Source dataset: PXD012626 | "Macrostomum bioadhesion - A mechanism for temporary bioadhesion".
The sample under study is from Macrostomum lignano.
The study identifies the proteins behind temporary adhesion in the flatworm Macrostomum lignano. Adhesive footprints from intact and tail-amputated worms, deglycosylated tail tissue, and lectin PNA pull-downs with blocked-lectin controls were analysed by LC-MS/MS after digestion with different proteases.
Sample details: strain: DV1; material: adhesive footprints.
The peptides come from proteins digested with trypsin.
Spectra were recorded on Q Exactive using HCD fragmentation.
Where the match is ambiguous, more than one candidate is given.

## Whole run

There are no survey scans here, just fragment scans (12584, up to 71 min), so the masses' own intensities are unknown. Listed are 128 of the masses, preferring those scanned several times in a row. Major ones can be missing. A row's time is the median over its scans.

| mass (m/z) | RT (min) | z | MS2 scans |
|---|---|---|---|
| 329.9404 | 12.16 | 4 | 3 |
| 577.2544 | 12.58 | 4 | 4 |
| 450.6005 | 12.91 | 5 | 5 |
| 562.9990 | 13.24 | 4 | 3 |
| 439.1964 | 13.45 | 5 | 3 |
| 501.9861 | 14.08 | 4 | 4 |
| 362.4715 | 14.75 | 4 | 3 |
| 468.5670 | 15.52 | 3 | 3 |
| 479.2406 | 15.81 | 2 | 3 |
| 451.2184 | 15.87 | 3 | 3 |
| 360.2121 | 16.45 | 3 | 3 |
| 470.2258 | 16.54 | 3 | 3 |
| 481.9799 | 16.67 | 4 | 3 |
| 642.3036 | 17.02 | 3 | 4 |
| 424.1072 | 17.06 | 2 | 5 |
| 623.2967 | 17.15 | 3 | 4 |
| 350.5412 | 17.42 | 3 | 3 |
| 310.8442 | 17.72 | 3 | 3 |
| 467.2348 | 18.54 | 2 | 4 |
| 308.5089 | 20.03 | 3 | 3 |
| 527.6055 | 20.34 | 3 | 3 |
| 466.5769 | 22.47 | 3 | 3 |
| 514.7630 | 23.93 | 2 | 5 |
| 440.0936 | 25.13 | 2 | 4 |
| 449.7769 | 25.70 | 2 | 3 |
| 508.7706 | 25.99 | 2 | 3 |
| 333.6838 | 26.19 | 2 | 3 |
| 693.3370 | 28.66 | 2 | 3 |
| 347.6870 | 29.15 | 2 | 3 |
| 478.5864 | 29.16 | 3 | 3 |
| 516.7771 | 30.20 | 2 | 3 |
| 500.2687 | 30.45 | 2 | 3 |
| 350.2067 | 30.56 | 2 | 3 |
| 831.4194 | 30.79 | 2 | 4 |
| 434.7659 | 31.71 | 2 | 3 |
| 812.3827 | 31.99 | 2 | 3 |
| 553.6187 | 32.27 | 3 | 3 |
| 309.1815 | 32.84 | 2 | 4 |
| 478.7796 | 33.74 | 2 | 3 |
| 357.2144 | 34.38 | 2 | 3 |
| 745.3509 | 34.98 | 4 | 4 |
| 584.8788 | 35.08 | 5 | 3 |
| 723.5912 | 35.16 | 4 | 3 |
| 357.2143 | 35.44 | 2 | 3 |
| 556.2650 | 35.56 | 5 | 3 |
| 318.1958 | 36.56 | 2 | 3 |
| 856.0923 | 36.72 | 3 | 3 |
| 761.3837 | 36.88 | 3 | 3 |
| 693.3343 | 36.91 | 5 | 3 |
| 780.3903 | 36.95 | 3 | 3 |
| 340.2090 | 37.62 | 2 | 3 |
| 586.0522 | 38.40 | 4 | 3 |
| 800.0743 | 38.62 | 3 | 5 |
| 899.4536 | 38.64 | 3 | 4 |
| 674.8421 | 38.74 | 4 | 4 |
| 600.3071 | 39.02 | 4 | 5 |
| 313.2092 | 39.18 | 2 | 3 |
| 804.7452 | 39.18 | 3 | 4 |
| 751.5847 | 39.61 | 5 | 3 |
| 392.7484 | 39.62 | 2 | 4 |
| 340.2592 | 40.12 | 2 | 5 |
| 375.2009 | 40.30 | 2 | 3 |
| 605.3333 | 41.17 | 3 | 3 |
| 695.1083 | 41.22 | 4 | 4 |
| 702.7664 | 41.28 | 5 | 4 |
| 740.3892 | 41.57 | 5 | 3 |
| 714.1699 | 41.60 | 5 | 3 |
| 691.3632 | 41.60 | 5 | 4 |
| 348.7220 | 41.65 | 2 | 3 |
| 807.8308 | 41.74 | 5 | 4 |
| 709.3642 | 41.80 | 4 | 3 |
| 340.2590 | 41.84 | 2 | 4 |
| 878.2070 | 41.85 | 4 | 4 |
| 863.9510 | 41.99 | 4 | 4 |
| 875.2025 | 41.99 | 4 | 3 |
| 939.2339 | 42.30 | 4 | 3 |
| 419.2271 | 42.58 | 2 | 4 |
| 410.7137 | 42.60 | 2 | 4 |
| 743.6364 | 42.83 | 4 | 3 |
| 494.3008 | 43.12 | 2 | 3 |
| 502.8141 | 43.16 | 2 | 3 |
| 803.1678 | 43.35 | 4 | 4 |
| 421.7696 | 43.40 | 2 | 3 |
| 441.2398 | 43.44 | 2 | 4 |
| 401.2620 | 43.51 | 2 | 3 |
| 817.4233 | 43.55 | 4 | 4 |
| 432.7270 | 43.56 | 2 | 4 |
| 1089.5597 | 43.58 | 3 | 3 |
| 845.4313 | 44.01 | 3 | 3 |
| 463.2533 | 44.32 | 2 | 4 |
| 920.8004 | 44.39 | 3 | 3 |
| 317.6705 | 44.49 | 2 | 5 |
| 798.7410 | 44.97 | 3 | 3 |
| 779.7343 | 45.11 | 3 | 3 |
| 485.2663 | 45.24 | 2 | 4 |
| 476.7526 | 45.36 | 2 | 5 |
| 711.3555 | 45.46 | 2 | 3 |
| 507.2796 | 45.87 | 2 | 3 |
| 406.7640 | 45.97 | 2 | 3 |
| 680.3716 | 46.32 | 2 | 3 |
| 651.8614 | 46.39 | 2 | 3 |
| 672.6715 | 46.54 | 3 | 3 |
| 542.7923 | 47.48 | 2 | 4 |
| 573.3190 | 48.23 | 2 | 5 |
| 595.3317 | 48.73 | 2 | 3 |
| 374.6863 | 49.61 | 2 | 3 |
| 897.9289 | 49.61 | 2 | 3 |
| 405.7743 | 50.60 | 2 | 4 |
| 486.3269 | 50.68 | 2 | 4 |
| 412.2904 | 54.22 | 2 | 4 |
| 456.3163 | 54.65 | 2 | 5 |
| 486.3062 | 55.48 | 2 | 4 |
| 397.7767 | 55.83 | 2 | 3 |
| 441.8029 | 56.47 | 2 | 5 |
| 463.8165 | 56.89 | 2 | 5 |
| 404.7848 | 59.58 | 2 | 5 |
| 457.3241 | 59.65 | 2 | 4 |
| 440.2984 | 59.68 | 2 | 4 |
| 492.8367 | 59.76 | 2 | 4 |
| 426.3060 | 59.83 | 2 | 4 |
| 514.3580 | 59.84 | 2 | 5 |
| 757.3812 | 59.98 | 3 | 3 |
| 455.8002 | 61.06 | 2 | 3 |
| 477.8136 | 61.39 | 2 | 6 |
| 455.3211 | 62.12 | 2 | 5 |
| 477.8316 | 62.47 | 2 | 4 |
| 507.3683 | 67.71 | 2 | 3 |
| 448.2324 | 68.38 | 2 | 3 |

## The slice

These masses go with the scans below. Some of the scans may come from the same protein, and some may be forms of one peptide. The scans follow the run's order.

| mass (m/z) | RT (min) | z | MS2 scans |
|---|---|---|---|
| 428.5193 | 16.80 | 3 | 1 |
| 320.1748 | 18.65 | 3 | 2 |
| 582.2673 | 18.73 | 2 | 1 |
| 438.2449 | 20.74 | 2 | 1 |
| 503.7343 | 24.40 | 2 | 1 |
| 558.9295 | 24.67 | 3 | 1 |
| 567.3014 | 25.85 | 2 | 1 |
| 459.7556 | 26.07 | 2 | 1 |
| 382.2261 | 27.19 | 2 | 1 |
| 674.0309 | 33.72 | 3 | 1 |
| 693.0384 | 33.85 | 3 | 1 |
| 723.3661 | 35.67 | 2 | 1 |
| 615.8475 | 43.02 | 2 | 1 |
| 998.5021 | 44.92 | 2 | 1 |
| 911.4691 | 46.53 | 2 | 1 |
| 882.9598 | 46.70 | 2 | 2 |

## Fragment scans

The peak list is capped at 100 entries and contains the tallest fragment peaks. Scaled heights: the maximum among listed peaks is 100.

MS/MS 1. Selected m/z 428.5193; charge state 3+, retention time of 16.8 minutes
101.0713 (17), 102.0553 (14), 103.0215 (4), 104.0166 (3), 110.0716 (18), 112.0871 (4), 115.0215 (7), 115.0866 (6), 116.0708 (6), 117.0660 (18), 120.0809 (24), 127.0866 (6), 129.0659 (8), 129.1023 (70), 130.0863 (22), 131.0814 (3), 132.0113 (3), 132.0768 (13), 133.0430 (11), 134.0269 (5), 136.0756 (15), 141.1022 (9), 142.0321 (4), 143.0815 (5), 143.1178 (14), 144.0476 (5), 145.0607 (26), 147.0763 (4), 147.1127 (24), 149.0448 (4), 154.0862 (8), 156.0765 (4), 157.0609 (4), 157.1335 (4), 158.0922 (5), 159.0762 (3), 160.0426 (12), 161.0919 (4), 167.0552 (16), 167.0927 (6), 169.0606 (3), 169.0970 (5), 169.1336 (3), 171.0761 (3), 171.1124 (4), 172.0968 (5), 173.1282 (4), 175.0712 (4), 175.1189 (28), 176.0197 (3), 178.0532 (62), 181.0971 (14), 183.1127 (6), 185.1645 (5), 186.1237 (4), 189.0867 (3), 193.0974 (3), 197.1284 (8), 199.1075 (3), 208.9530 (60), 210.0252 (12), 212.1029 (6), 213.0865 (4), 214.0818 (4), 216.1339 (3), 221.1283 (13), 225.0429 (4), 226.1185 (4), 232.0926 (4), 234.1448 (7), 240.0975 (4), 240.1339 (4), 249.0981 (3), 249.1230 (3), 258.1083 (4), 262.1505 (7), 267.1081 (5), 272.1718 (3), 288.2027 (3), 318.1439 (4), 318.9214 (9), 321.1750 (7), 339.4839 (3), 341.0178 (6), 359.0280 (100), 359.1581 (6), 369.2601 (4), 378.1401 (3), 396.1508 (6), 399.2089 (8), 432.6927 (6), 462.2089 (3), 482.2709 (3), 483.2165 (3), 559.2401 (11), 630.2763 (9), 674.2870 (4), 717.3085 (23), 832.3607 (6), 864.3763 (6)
Peak labels:
- y1 +R, 175.12
- y2 +S, 262.15
- y3 +H, 399.21
- y4 +C[Carbamidomethyl], 559.24
- y5 +A, 630.28
- y6 +S, 717.31
- y6^2+, 359.16
- y7 +F, 864.38
- y7^2+, 432.69
- y8^2+ +T, 483.22
- b2 +SG, 145.06
- b3 +S, 232.09
- y1-NH3, 158.09
- b3-H2O, 214.08
- a2, 117.07
- H immonium, 110.07
- R-NH3 immonium, 112.09
- F immonium, 120.08
- C(cam) immonium, 133.04
Potential peptides:
- SGSSTFSAC[Carbamidomethyl]HSR | near certain
Protein: VWFD domain-containing protein (BOX15_Mlig026350g1, A0A267GUZ7)

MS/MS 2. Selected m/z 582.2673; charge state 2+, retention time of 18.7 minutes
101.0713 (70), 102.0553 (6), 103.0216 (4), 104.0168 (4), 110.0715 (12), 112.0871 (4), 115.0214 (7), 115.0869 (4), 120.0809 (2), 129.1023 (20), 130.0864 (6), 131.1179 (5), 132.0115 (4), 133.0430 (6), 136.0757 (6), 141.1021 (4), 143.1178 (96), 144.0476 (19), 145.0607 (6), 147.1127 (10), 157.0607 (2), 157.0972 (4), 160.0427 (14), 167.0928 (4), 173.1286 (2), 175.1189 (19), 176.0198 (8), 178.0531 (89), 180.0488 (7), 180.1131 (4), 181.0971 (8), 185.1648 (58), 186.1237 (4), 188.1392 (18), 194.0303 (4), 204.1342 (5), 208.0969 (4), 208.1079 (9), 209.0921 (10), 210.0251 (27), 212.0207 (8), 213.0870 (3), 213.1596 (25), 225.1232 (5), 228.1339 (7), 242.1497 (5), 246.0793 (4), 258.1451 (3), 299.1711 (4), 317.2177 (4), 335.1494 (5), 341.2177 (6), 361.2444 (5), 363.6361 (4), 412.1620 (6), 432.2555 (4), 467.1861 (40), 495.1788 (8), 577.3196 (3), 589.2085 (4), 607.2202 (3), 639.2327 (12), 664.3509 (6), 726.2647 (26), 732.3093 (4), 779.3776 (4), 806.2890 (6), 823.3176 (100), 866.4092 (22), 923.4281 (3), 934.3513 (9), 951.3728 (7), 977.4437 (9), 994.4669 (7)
Peak labels:
- y1 +R, 175.12
- y2 +C[Carbamidomethyl], 335.15
- y3 +C[Carbamidomethyl], 495.18
- y5 +GS, 639.23
- y6 +S, 726.26
- y6^2+, 363.64
- y7 +P, 823.32
- y7^2+, 412.16
- y8 +Q, 951.37
- b2 +LV, 213.16
- b3 +Q, 341.22
- y7-NH3, 806.29
- y8-NH3, 934.35
- y8-H2O^2+, 467.19
- a2, 185.16
- Q immonium, 101.07
- R-NH3 immonium, 112.09
- C(cam) immonium, 133.04
Potential peptides:
- LVQPSGSC[Carbamidomethyl]C[Carbamidomethyl]R | near certain
Protein: VWFD domain-containing protein (BOX15_Mlig026350g1, A0A267GUZ7)

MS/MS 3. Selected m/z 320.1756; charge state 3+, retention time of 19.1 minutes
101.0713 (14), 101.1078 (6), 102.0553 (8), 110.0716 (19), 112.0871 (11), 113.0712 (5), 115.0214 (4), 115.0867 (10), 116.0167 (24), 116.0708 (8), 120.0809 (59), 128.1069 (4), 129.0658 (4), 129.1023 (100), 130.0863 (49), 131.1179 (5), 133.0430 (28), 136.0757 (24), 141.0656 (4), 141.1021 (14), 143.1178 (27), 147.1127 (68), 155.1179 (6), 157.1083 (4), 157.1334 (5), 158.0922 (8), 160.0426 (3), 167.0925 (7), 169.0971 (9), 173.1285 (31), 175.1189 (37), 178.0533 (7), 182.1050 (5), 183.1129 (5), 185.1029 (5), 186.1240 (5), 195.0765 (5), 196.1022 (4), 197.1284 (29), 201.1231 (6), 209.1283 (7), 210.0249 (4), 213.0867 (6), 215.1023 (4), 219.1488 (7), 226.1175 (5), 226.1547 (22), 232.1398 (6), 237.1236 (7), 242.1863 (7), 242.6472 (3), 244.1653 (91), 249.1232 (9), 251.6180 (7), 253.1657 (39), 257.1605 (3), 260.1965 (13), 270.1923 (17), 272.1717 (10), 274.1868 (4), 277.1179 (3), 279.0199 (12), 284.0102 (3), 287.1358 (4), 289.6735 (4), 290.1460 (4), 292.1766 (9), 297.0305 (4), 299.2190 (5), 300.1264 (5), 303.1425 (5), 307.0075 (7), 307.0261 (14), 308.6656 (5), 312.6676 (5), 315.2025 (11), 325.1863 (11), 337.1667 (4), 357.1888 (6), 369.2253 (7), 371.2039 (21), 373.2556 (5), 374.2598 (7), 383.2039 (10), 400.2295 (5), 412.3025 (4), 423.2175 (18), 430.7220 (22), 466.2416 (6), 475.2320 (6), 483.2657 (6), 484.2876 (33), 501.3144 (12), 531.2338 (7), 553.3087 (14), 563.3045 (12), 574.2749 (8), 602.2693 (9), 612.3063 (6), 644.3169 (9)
Peak labels:
- y1 +K, 147.11
- y2 +P, 244.17
- y3 +A, 315.20
- y4 +C[Carbamidomethyl], 475.23
- y7^2+ +RVD, 423.22
- b2 +IR, 270.19
- b4 +VD, 484.29
- b4^2+, 242.65
- b5 +C[Carbamidomethyl], 644.32
- y1-H2O, 129.10
- y1-NH3, 130.09
- y2-H2O, 226.15
- b2-NH3, 253.17
- RVD internal, 371.20
- RVDC[Carbamidomethyl] internal, 531.23
- K immonium, 101.11
- R-NH3 immonium, 112.09
- C(cam) immonium, 133.04
Potential peptides:
- IRVDC[Carbamidomethyl]APK | near certain
Protein: VWFD domain-containing protein (BOX15_Mlig026350g1, A0A267GUZ7)

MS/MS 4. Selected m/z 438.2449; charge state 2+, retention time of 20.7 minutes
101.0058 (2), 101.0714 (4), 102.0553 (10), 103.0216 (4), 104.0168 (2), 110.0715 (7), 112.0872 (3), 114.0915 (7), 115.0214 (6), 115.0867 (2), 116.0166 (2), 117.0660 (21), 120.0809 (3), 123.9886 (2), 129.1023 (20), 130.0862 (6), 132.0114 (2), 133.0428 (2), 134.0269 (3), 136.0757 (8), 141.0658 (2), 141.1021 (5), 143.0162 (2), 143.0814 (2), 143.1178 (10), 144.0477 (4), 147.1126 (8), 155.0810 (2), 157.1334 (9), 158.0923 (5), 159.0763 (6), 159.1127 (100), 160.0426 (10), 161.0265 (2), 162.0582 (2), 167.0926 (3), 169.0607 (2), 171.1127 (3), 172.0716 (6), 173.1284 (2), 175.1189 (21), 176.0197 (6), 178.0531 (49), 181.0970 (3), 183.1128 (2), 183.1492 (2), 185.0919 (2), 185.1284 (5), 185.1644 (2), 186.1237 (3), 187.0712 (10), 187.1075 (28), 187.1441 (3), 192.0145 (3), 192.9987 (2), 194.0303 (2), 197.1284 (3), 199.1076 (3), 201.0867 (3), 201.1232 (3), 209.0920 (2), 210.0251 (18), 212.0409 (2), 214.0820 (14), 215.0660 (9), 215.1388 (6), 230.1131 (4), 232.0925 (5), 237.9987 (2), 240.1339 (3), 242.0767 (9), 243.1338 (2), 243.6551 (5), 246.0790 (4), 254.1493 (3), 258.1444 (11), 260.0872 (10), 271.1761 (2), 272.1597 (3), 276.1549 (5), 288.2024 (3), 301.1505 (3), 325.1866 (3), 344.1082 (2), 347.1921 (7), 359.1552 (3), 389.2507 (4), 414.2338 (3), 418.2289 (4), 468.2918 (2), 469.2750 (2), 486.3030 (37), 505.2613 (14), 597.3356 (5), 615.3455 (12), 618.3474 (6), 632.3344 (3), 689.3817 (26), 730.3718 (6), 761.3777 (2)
Peak labels:
- y1 +K, 147.11
- y2 +E, 276.15
- y3 +A, 347.19
- y4 +A, 418.23
- y5 +S, 505.26
- y6 +I, 618.35
- y7 +A, 689.38
- b2 +SV, 187.11
- b3 +A, 258.14
- y1-H2O, 129.10
- y1-NH3, 130.09
- b3-H2O, 240.13
- a2, 159.11
- SAA internal, 230.11
- AIS-H2O internal, 254.15
- AIS internal, 272.16
- SAAE internal, 359.16
- E immonium, 102.06
Potential peptides:
- SVAISAAEK | near certain
Protein: VWFD domain-containing protein (BOX15_Mlig026350g1, A0A267GUZ7)

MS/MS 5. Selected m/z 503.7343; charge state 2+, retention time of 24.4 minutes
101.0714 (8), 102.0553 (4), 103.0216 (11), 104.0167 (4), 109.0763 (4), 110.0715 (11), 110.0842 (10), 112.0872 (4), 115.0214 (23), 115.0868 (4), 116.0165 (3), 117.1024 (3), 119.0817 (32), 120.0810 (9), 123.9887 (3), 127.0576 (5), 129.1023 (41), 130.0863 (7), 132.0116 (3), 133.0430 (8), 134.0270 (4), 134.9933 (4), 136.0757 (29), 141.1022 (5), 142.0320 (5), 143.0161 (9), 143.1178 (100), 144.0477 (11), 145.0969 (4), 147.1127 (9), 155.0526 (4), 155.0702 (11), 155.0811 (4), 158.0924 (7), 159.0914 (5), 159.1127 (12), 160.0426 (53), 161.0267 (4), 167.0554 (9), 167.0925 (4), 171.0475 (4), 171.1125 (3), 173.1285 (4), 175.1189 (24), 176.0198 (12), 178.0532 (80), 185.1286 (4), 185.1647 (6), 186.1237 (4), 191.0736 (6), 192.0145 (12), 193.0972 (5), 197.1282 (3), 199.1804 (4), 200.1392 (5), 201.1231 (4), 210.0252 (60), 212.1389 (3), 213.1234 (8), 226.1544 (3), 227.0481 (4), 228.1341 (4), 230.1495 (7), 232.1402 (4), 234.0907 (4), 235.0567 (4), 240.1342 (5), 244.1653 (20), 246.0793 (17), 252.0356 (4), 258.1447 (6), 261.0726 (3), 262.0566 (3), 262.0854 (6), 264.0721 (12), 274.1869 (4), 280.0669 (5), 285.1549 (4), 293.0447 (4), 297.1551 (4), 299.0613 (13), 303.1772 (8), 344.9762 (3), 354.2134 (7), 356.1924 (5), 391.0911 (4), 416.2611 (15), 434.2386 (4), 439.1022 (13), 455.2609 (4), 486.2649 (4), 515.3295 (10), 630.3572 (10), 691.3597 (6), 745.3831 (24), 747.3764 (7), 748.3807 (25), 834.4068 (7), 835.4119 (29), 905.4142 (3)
Peak labels:
- y1 +R, 175.12
- y2 +G, 232.14
- y3 +A, 303.18
- y4 +L, 416.26
- y5 +V, 515.33
- y6 +D, 630.36
- y7 +D, 745.38
- y8 +C[Carbamidomethyl], 905.41
- b2 +TC[Carbamidomethyl], 262.09
- y1-NH3, 158.09
- a2, 234.09
- R-NH3 immonium, 112.09
- C(cam) immonium, 133.04
Potential peptides:
- TC[Carbamidomethyl]DDVLAGR | very likely
Protein: VWFD domain-containing protein (BOX15_Mlig026350g1, A0A267GUZ7)

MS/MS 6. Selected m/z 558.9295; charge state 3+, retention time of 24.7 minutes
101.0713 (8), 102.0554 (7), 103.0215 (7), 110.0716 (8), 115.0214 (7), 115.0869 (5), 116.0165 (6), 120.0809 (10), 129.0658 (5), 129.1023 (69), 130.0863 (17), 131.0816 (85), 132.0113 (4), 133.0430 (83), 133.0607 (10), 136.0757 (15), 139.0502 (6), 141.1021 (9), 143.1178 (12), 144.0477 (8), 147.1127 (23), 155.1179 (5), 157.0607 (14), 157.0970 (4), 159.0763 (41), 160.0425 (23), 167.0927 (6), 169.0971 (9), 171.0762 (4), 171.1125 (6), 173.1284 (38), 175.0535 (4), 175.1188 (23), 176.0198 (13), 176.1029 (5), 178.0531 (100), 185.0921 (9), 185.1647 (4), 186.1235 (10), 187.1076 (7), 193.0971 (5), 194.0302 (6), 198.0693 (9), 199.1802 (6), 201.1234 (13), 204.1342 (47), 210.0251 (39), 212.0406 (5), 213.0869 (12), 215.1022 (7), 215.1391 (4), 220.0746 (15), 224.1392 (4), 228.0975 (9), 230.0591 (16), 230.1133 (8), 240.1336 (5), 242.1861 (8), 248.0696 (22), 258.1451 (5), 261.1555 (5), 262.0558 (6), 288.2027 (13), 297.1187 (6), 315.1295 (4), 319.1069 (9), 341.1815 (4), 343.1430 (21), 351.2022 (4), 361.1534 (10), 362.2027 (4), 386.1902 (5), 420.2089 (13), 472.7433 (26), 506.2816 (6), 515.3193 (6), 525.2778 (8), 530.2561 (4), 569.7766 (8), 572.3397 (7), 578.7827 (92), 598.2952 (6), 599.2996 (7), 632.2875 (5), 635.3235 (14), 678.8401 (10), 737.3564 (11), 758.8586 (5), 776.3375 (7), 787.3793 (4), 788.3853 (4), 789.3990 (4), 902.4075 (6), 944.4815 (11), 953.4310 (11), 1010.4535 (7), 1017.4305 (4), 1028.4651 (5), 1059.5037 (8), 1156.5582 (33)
Peak labels:
- y1 +K, 147.11
- y2 +G, 204.13
- y3^2+ +E, 167.09
- y4 +S, 420.21
- y6 +PD, 632.29
- y7 +R, 788.39
- y9 +GV, 944.48
- y9^2+, 472.74
- y10 +D, 1059.50
- y10^2+, 530.26
- y11 +P, 1156.56
- y11^2+, 578.78
- y12^2+ +L, 635.32
- y13^2+ +S, 678.84
- y14^2+ +C[Carbamidomethyl], 758.86
- b2 +SA, 159.08
- b3 +C[Carbamidomethyl], 319.11
- y1-H2O, 129.10
- y1-NH3, 130.09
- y2-H2O, 186.12
- y2-NH3, 187.11
- y11-H2O^2+, 569.78
- a2, 131.08
- C[Carbamidomethyl]SL-H2O internal, 343.14
- C[Carbamidomethyl]SL internal, 361.15
- PDGVR internal, 525.28
- E immonium, 102.06
- C(cam) immonium, 133.04
Potential peptides:
- SAC[Carbamidomethyl]SLPDGVRPDSEGK | near certain
Protein: VWFD domain-containing protein (BOX15_Mlig026350g1, A0A267GUZ7)

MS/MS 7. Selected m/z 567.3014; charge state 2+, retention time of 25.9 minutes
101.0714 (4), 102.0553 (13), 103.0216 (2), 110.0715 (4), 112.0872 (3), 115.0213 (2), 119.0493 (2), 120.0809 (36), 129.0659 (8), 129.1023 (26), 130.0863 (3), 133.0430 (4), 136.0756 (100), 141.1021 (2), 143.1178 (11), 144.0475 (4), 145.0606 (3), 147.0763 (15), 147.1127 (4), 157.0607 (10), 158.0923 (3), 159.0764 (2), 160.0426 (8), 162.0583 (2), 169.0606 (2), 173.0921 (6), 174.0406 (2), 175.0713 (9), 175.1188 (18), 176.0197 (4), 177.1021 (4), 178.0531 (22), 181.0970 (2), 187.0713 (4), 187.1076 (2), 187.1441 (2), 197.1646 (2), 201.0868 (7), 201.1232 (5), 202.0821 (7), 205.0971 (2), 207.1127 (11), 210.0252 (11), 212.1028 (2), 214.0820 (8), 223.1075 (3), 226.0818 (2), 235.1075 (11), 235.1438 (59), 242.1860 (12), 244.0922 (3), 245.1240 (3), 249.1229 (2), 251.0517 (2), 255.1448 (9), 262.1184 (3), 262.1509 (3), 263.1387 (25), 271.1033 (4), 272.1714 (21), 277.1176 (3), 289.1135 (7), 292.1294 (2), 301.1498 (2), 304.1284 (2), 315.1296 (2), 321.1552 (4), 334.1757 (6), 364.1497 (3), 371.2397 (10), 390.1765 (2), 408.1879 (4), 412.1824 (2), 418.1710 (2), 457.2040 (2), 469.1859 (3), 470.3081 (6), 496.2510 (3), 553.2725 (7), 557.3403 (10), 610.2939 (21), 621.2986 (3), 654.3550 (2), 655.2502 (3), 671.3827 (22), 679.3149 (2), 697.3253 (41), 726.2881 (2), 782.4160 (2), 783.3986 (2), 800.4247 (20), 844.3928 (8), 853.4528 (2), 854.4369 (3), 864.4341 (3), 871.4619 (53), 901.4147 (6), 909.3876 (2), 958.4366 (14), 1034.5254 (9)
Peak labels:
- y1 +R, 175.12
- y2 +P, 272.17
- y3 +V, 371.24
- y4 +V, 470.31
- y5 +S, 557.34
- y6 +N, 671.38
- y7 +E, 800.42
- y8 +A, 871.46
- y9 +Y, 1034.53
- b2 +VY, 263.14
- b3 +A, 334.18
- y1-NH3, 158.09
- y2-NH3, 255.14
- y6-NH3, 654.36
- y7-H2O, 782.42
- y7-NH3, 783.40
- y8-H2O, 853.45
- y8-NH3, 854.44
- a2, 235.14
- AE-CO internal, 173.09
- SV internal, 187.11
- AE internal, 201.09
- NS internal, 202.08
- YA-CO internal, 207.11
- EN-H2O internal, 226.08
- YA internal, 235.11
- EN internal, 244.09
- NSV internal, 301.15
- AEN internal, 315.13
- YAE internal, 364.15
- E immonium, 102.06
- R-NH3 immonium, 112.09
- Y immonium, 136.08
Potential peptides:
- VYAENSVVPR | near certain
Protein: VWFD domain-containing protein (BOX15_Mlig026350g1, A0A267GUZ7)

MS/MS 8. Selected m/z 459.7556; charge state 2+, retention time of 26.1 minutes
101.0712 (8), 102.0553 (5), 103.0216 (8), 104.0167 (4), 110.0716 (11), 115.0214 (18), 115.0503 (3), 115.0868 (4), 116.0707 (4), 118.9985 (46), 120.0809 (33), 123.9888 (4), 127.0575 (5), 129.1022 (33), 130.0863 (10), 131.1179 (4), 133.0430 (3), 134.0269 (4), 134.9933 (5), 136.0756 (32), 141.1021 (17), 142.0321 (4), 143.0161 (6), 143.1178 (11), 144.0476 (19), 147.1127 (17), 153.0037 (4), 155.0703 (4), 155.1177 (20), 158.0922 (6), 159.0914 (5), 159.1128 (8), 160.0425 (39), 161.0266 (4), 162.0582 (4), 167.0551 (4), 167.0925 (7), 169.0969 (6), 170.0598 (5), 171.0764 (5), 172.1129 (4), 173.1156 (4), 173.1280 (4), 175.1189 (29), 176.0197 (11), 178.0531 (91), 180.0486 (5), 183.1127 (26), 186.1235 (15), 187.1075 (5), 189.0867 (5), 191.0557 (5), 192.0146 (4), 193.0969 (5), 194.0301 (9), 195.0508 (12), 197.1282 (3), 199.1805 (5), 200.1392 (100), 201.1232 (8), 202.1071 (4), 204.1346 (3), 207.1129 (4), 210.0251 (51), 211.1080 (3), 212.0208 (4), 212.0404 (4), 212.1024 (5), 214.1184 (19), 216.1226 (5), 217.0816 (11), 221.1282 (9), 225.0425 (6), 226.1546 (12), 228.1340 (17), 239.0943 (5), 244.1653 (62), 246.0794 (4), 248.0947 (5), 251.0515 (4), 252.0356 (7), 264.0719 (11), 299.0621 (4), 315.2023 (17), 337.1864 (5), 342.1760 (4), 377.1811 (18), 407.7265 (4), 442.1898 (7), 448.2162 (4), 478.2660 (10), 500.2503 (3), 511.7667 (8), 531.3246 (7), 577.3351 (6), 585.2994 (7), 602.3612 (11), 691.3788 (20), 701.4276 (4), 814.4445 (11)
Peak labels:
- y1 +K, 147.11
- y2 +P, 244.17
- y3 +A, 315.20
- y4 +Y, 478.27
- y5 +V, 577.34
- y6 +N, 691.38
- b2 +NI, 228.13
- b3 +N, 342.18
- y1-H2O, 129.10
- y1-NH3, 130.09
- y2-H2O, 226.15
- b2-NH3, 211.11
- a2, 200.14
- NVY internal, 377.18
- NVYA internal, 448.22
- Y immonium, 136.08
Potential peptides:
- NINVYAPK | near certain
Protein: VWFD domain-containing protein (BOX15_Mlig026350g1, A0A267GUZ7)

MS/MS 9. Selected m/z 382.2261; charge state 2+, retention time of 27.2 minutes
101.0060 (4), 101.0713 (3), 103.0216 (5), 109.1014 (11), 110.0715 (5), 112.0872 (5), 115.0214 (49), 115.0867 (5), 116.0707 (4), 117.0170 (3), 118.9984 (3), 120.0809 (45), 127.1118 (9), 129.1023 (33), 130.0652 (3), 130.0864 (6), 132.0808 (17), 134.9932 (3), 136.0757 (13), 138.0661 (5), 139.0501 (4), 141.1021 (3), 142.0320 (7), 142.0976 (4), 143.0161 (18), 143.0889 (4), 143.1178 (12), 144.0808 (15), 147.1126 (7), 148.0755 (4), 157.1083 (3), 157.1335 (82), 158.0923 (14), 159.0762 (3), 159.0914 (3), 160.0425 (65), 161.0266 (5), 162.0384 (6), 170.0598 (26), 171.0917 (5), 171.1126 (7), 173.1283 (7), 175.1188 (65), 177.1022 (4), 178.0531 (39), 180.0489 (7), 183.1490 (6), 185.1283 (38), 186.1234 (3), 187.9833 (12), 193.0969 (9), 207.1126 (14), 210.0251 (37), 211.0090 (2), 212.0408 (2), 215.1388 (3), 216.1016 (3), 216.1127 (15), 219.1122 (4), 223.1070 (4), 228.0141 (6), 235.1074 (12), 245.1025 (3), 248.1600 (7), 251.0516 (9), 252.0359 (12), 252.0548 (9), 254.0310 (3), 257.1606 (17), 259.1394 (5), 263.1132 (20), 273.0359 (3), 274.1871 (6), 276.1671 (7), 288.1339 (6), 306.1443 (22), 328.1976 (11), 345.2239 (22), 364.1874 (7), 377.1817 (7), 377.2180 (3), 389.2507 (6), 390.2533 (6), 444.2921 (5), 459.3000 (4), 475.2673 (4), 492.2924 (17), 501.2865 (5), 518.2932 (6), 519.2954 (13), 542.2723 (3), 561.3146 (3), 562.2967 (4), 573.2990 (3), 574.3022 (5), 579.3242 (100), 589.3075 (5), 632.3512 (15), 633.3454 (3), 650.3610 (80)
Peak labels:
- y1 +R, 175.12
- y2 +V, 274.19
- y3 +A, 345.22
- y4 +F, 492.29
- y5 +S, 579.32
- y6 +A, 650.36
- b2 +IA, 185.13
- y1-H2O, 157.11
- y1-NH3, 158.09
- y2-NH3, 257.16
- y3-NH3, 328.20
- y4-NH3, 475.27
- y5-H2O, 561.31
- y5-NH3, 562.30
- y6-H2O, 632.35
- a2, 157.13
- AV-CO internal, 143.12
- AS internal, 159.08
- AV internal, 171.11
- SF-CO internal, 207.11
- FA internal, 219.11
- SF internal, 235.11
- ASF-H2O internal, 288.13
- ASF internal, 306.14
- ASFA internal, 377.18
- R-NH3 immonium, 112.09
- F immonium, 120.08
Potential peptides:
- IASFAVR | near certain
Protein: VWFD domain-containing protein (BOX15_Mlig026350g1, A0A267GUZ7)

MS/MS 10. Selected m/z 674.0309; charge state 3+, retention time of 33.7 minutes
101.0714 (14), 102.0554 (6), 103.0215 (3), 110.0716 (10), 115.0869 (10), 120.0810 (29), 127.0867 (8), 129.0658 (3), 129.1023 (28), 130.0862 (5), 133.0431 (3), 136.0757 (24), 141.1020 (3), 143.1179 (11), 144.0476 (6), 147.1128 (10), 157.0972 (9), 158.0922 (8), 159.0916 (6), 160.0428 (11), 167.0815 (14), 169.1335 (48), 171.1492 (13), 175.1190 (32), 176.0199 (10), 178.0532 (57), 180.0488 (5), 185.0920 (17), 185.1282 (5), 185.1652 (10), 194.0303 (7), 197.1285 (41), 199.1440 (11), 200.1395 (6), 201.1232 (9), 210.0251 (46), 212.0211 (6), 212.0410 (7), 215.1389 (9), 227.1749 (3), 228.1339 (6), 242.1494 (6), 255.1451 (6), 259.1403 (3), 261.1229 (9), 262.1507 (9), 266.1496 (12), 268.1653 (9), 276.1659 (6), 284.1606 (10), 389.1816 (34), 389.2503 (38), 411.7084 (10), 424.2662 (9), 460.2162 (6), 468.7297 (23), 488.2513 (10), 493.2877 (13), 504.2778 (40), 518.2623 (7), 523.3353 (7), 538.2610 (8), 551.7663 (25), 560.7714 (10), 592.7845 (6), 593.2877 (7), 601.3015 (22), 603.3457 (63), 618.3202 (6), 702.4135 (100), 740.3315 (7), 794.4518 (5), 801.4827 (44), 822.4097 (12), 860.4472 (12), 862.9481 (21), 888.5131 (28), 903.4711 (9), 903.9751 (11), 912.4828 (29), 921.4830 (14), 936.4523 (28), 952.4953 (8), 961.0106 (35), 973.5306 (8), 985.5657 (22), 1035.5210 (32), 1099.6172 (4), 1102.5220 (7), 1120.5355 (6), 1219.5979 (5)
Peak labels:
- y1 +R, 175.12
- y2 +T, 276.17
- y3 +L, 389.25
- y4 +D, 504.28
- y5 +V, 603.35
- y6 +V, 702.41
- y7 +V, 801.48
- y8 +S, 888.51
- y9 +P, 985.57
- y9^2+, 493.29
- y10 +N, 1099.62
- y16^2+, 862.95
- y17^2+ +V, 912.48
- y18^2+ +P, 961.01
- b2 +VP, 197.13
- b5 +VAR, 523.34
- b9, 921.48
- b10 +N, 1035.52
- b10^2+, 518.26
- b12 +PS, 1219.60
- y1-NH3, 158.09
- y2-NH3, 259.14
- y17-NH3^2+, 903.98
- y18-NH3^2+, 952.50
- b9-H2O, 903.47
- b12-H2O^2+, 601.30
- a2, 169.13
- PS-CO internal, 157.10
- PS-H2O internal, 167.08
- VV-CO internal, 171.15
- PS internal, 185.09
- VV internal, 199.14
- LT internal, 215.14
- PSV-H2O internal, 266.15
- PVA internal, 268.17
- PSV internal, 284.16
- PVAR internal, 424.27
- E immonium, 102.06
Potential peptides:
- VPVARPGEDNPSVVVDLTR | near certain
Protein: VWFD domain-containing protein (BOX15_Mlig026350g1, A0A267GUZ7)

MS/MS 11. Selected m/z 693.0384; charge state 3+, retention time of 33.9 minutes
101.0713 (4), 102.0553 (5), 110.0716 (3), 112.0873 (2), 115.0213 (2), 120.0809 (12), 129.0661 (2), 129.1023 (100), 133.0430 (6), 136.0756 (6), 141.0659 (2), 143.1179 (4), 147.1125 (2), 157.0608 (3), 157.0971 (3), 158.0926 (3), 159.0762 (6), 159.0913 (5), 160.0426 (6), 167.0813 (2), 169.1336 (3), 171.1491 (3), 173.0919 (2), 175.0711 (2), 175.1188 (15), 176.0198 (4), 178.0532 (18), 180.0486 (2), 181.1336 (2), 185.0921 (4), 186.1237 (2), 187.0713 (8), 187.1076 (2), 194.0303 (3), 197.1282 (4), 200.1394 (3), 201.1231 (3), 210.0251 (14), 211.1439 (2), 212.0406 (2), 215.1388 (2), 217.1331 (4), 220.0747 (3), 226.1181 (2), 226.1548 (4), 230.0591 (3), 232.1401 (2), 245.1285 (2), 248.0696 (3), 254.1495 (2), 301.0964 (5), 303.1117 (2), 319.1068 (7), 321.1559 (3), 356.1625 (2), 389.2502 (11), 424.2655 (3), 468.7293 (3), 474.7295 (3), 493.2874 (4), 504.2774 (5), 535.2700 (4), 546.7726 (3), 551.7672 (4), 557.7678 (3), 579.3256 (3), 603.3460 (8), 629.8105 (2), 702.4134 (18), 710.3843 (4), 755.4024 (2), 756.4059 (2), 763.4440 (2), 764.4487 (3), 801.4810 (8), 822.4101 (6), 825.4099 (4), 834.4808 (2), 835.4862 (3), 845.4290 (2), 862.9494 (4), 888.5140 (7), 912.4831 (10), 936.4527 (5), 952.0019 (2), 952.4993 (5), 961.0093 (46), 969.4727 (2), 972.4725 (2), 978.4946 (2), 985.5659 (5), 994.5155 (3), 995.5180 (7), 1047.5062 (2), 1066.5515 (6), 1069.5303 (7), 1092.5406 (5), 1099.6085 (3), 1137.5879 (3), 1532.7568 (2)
Compared with scan 10, this peptide measures about 57.02 Da heavier. Recurring here: that scan's y7, y8, y9, y9^2+, y10, y16^2+, y17^2+ and y18^2+. Moved by the same mass, divided by the ion's charge: that scan's b2 to 254.15, b9 to 978.49, b10 to 1092.54, b10^2+ to 546.77.
Peak labels:
- y1 +R, 175.12
- y3 +LT, 389.25
- y4 +D, 504.28
- y5 +V, 603.35
- y6 +V, 702.41
- y7 +V, 801.48
- y8 +S, 888.51
- y9 +P, 985.57
- y9^2+, 493.29
- y10 +N, 1099.61
- y16^2+, 862.95
- y17^2+ +V, 912.48
- y18^2+ +P, 961.01
- b1 +[Carbamidomethyl]-V, 157.10
- b2 +P, 254.15
- b9, 978.49
- b10 +N, 1092.54
- b10^2+, 546.77
- b18^2+, 952.00
- y1-NH3, 158.09
- y3-H2O^2+, 186.12
- y18-NH3^2+, 952.50
- b12-H2O^2+, 629.81
- a1, 129.10
- a2, 226.15
- GE-CO internal, 159.08
- PS-H2O internal, 167.08
- PV-CO internal, 169.13
- PS internal, 185.09
- GE internal, 187.07
- SV internal, 187.11
- PV internal, 197.13
- LT internal, 215.14
- PVAR internal, 424.27
- E immonium, 102.06
- R-NH3 immonium, 112.09
Potential peptides:
- [Carbamidomethyl]-VPVARPGEDNPSVVVDLTR | very likely
Protein: VWFD domain-containing protein (BOX15_Mlig026350g1, A0A267GUZ7)

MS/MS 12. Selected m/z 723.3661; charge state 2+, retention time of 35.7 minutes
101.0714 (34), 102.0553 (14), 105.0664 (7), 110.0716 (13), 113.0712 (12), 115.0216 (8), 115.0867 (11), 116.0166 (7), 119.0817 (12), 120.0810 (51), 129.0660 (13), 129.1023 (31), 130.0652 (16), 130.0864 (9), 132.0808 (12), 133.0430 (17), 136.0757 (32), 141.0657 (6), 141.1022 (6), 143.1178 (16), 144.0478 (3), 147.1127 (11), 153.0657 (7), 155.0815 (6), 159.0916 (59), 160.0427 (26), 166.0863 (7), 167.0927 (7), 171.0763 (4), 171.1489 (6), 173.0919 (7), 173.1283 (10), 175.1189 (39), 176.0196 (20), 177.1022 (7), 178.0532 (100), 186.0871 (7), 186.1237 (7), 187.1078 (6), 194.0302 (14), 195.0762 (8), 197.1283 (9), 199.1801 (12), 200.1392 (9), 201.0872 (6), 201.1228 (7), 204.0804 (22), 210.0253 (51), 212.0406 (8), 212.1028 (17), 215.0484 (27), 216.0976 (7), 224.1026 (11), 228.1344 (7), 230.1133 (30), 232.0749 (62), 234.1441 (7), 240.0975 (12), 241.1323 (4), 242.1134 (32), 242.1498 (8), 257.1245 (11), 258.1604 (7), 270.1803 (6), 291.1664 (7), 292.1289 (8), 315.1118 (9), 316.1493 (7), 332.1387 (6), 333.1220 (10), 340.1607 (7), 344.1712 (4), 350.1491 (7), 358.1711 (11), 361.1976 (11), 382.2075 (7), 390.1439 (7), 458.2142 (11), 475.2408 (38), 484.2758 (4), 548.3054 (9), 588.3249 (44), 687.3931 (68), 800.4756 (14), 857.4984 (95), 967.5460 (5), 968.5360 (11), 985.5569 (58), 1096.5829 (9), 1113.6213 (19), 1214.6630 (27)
Peak labels:
- y1 +R, 175.12
- y2 +W, 361.20
- y3 +N, 475.24
- y4 +I, 588.32
- y5 +V, 687.39
- y6 +I, 800.48
- y7 +G, 857.50
- y8 +Q, 985.56
- y9 +Q, 1113.62
- y10 +T, 1214.66
- b2 +AC[Carbamidomethyl], 232.07
- b3 +T, 333.12
- y2-NH3, 344.17
- y3-NH3, 458.21
- y8-NH3, 968.54
- y9-NH3, 1096.58
- b3-H2O, 315.11
- a2, 204.08
- GIV internal, 270.18
- TQQ-H2O internal, 340.16
- TQQ internal, 358.17
- C[Carbamidomethyl]TQ internal, 390.14
- Q immonium, 101.07
- C(cam) immonium, 133.04
- W immonium, 159.09
Potential peptides:
- AC[Carbamidomethyl]TQQGIVINWR | near certain
Protein: VWFD domain-containing protein (BOX15_Mlig026350g1, A0A267GUZ7)

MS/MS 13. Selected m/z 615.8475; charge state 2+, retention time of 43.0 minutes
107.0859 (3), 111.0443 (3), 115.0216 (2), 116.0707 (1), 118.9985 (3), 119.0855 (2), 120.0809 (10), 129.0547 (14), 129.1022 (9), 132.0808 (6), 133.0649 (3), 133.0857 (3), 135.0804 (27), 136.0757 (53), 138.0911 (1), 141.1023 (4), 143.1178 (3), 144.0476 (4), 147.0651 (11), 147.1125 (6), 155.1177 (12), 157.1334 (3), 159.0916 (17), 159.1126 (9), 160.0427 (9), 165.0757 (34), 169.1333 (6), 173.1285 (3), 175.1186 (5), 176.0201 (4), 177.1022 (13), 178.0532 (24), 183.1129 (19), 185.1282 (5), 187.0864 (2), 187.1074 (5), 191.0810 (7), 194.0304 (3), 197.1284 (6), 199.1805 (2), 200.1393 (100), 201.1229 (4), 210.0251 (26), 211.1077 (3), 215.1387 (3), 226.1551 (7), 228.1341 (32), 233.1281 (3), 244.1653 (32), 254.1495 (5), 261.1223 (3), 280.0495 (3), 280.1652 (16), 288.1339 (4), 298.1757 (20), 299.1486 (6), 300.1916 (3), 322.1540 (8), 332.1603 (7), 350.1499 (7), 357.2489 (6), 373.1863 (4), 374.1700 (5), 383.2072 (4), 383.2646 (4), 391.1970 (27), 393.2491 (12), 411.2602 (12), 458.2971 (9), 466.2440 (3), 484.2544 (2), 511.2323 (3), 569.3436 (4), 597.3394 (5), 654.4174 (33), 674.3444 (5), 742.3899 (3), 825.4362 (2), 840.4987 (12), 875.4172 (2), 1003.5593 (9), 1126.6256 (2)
Peak labels:
- y1 +K, 147.11
- y2 +P, 244.17
- y3 +L, 357.25
- y4 +T, 458.30
- y6 +PV, 654.42
- y7 +W, 840.50
- y8 +Y, 1003.56
- b2 +NL, 228.13
- b3 +Y, 391.20
- y1-H2O, 129.10
- y2-H2O, 226.16
- b2-NH3, 211.11
- b3-H2O, 373.19
- b3-NH3, 374.17
- a2, 200.14
- PV-CO internal, 169.13
- VT-CO internal, 173.13
- VT-H2O internal, 183.11
- PV internal, 197.13
- VT internal, 201.12
- TL internal, 215.14
- PVT-H2O internal, 280.17
- PVT internal, 298.18
- YW-CO internal, 322.15
- YW internal, 350.15
- WPV internal, 383.21
- PVTL internal, 411.26
- WPVT internal, 484.25
- Y immonium, 136.08
- W immonium, 159.09
Potential peptides:
- NLYWPVTLPK | near certain
Protein: VWFD domain-containing protein (BOX15_Mlig026350g1, A0A267GUZ7)

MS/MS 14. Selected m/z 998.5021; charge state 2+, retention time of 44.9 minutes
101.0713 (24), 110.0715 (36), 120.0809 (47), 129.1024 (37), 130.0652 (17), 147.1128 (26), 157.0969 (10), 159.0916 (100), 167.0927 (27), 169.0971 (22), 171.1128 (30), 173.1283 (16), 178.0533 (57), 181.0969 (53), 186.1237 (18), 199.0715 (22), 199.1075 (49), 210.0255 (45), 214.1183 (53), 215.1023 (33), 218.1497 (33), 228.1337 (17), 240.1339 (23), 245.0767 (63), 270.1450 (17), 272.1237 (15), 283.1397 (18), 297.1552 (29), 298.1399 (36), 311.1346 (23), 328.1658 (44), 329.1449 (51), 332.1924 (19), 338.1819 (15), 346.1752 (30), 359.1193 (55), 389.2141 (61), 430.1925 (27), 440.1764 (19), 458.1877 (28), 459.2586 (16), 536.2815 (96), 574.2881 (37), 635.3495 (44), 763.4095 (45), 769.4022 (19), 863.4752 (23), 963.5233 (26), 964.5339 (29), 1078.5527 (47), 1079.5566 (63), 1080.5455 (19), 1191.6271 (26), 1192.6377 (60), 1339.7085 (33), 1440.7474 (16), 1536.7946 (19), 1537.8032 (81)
Peak labels:
- y1 +K, 147.11
- y2 +A, 218.15
- y3 +N, 332.19
- y4 +G, 389.21
- y5 +F, 536.28
- y6 +V, 635.35
- y7 +Q, 763.41
- y9 +TV, 963.52
- y10 +D, 1078.55
- y11 +L, 1191.63
- y14 +PTF, 1536.79
- b3 +GGV, 214.12
- b4 +D, 329.14
- b5 +E, 458.19
- y1-H2O, 129.10
- b4-H2O, 311.13
- b5-H2O, 440.18
- a3, 186.12
- a5, 430.19
- GVD internal, 272.12
- PTF-H2O internal, 328.17
- PTF internal, 346.18
- PTFL internal, 459.26
- PTFLD internal, 574.29
- Q immonium, 101.07
- F immonium, 120.08
- y9 iso1, 964.53
- y10 iso1, 1079.56
- y11 iso1, 1192.64
- y14 iso1, 1537.80
Potential peptides:
- GGVDEPTFLDTVQVFGNAK selected as M+2 | near certain
Protein: VWFD domain-containing protein (BOX15_Mlig026350g1, A0A267GUZ7)

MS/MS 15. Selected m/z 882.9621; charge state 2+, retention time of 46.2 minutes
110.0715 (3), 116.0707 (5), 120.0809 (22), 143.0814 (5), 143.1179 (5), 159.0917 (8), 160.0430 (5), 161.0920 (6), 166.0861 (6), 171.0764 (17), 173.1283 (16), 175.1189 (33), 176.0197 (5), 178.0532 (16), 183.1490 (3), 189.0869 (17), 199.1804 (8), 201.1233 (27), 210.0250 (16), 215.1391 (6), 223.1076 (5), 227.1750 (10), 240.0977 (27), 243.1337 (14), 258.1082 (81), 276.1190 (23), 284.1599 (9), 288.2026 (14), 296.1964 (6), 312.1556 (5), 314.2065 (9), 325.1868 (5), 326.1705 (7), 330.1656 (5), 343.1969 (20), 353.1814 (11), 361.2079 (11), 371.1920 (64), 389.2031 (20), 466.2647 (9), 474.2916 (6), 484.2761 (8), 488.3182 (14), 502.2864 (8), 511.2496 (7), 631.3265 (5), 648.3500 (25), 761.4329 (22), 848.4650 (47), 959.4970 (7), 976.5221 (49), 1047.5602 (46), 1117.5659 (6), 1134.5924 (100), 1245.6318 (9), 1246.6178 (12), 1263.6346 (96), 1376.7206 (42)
Peak labels:
- y1 +R, 175.12
- y2 +L, 288.20
- y4 +SI, 488.32
- y5 +C[Carbamidomethyl], 648.35
- y6 +L, 761.43
- y7 +S, 848.47
- y8 +Q, 976.52
- y9 +A, 1047.56
- y10 +S, 1134.59
- y11 +E, 1263.63
- y12 +L, 1376.72
- b2 +ST, 189.09
- b3 +S, 276.12
- b4 +L, 389.20
- b5 +L, 502.29
- b6 +E, 631.33
- b11, 1117.57
- y8-NH3, 959.50
- y11-H2O, 1245.63
- y11-NH3, 1246.62
- b2-H2O, 171.08
- b3-H2O, 258.11
- b4-H2O, 371.19
- b5-H2O, 484.28
- a2, 161.09
- a4, 361.21
- a5, 474.29
- SL-CO internal, 173.13
- LL-CO internal, 199.18
- SL internal, 201.12
- LE-CO internal, 215.14
- LL internal, 227.18
- LE internal, 243.13
- SLL-H2O internal, 296.20
- LES-H2O internal, 312.16
- SLL internal, 314.21
- LES internal, 330.17
Potential peptides:
- STSLLESAQSLC[Carbamidomethyl]SILR | near certain
Protein: VWFD domain-containing protein (BOX15_Mlig026350g1, A0A267GUZ7)

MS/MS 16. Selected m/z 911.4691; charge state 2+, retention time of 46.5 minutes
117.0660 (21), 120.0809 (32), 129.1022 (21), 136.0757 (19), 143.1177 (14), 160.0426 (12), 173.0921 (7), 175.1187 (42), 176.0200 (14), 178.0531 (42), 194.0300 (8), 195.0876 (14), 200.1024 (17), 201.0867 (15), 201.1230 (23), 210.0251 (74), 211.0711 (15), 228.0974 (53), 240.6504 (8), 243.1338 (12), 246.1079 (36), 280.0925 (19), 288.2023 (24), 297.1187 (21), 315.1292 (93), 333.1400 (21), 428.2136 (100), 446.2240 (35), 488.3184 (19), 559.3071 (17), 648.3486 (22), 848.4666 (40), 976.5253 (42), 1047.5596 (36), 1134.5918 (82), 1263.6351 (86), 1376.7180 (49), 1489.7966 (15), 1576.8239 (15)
Relative to scan 15, the neutral mass is about 57.01 Da heavier. Shared peaks include scan 15's y4, y5, y7, y8, y9, y10, y11 and y12. Moved by the same mass: scan 15's b2 to 246.11, b3 to 333.14, b4 to 446.22, b5 to 559.31.
Peak labels:
- y1 +R, 175.12
- y2 +L, 288.20
- y4 +SI, 488.32
- y5 +C[Carbamidomethyl], 648.35
- y7 +SL, 848.47
- y8 +Q, 976.53
- y9 +A, 1047.56
- y10 +S, 1134.59
- y11 +E, 1263.64
- y12 +L, 1376.72
- y13 +L, 1489.80
- y14 +S, 1576.82
- b2 +[Carbamidomethyl]-ST, 246.11
- b3 +S, 333.14
- b4 +L, 446.22
- b5 +L, 559.31
- b2-H2O, 228.10
- b3-H2O, 315.13
- b4-H2O, 428.21
- a1, 117.07
- AQ internal, 200.10
- SL internal, 201.12
- LE internal, 243.13
Potential peptides:
- [Carbamidomethyl]-STSLLESAQSLC[Carbamidomethyl]SILR | likely
Protein: VWFD domain-containing protein (BOX15_Mlig026350g1, A0A267GUZ7), if the peptide is right

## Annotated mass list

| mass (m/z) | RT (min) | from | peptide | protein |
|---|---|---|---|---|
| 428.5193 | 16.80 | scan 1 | SGSSTFSAC[Carbamidomethyl]HSR | VWFD domain-containing protein (A0A267GUZ7) |
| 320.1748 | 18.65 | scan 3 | IRVDC[Carbamidomethyl]APK | VWFD domain-containing protein (A0A267GUZ7) |
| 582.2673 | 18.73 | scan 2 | LVQPSGSC[Carbamidomethyl]C[Carbamidomethyl]R | VWFD domain-containing protein (A0A267GUZ7) |
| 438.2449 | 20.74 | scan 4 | SVAISAAEK | VWFD domain-containing protein (A0A267GUZ7) |
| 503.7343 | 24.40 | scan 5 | TC[Carbamidomethyl]DDVLAGR | VWFD domain-containing protein (A0A267GUZ7) |
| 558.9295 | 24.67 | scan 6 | SAC[Carbamidomethyl]SLPDGVRPDSEGK | VWFD domain-containing protein (A0A267GUZ7) |
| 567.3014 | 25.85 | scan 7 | VYAENSVVPR | VWFD domain-containing protein (A0A267GUZ7) |
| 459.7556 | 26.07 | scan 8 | NINVYAPK | VWFD domain-containing protein (A0A267GUZ7) |
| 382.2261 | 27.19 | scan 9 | IASFAVR | VWFD domain-containing protein (A0A267GUZ7) |
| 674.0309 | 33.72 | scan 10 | VPVARPGEDNPSVVVDLTR | VWFD domain-containing protein (A0A267GUZ7) |
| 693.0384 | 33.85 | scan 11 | [Carbamidomethyl]-VPVARPGEDNPSVVVDLTR | VWFD domain-containing protein (A0A267GUZ7) |
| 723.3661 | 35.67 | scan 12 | AC[Carbamidomethyl]TQQGIVINWR | VWFD domain-containing protein (A0A267GUZ7) |
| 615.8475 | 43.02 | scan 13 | NLYWPVTLPK | VWFD domain-containing protein (A0A267GUZ7) |
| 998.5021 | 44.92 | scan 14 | GGVDEPTFLDTVQVFGNAK selected as M+2 | VWFD domain-containing protein (A0A267GUZ7) |
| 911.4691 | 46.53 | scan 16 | [Carbamidomethyl]-STSLLESAQSLC[Carbamidomethyl]SILR (uncertain) | VWFD domain-containing protein (A0A267GUZ7), if the peptide is right |
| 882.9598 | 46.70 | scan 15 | STSLLESAQSLC[Carbamidomethyl]SILR | VWFD domain-containing protein (A0A267GUZ7) |

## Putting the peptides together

- Scans 1, 2, 3, 4, 5, 6, 7, 8, 9, 10, 11, 12, 13, 14 and 15: 14 peptides of VWFD domain-containing protein (BOX15_Mlig026350g1, A0A267GUZ7). These scans cover residues 366-373, 441-468, 508-519, 1060-1069, 1176-1185, 1536-1543, 1676-1700, 1776-1785, 2288-2296, 2917-2954 and 3094-3100 of its 7972 residues. Scan 16 may belong here too.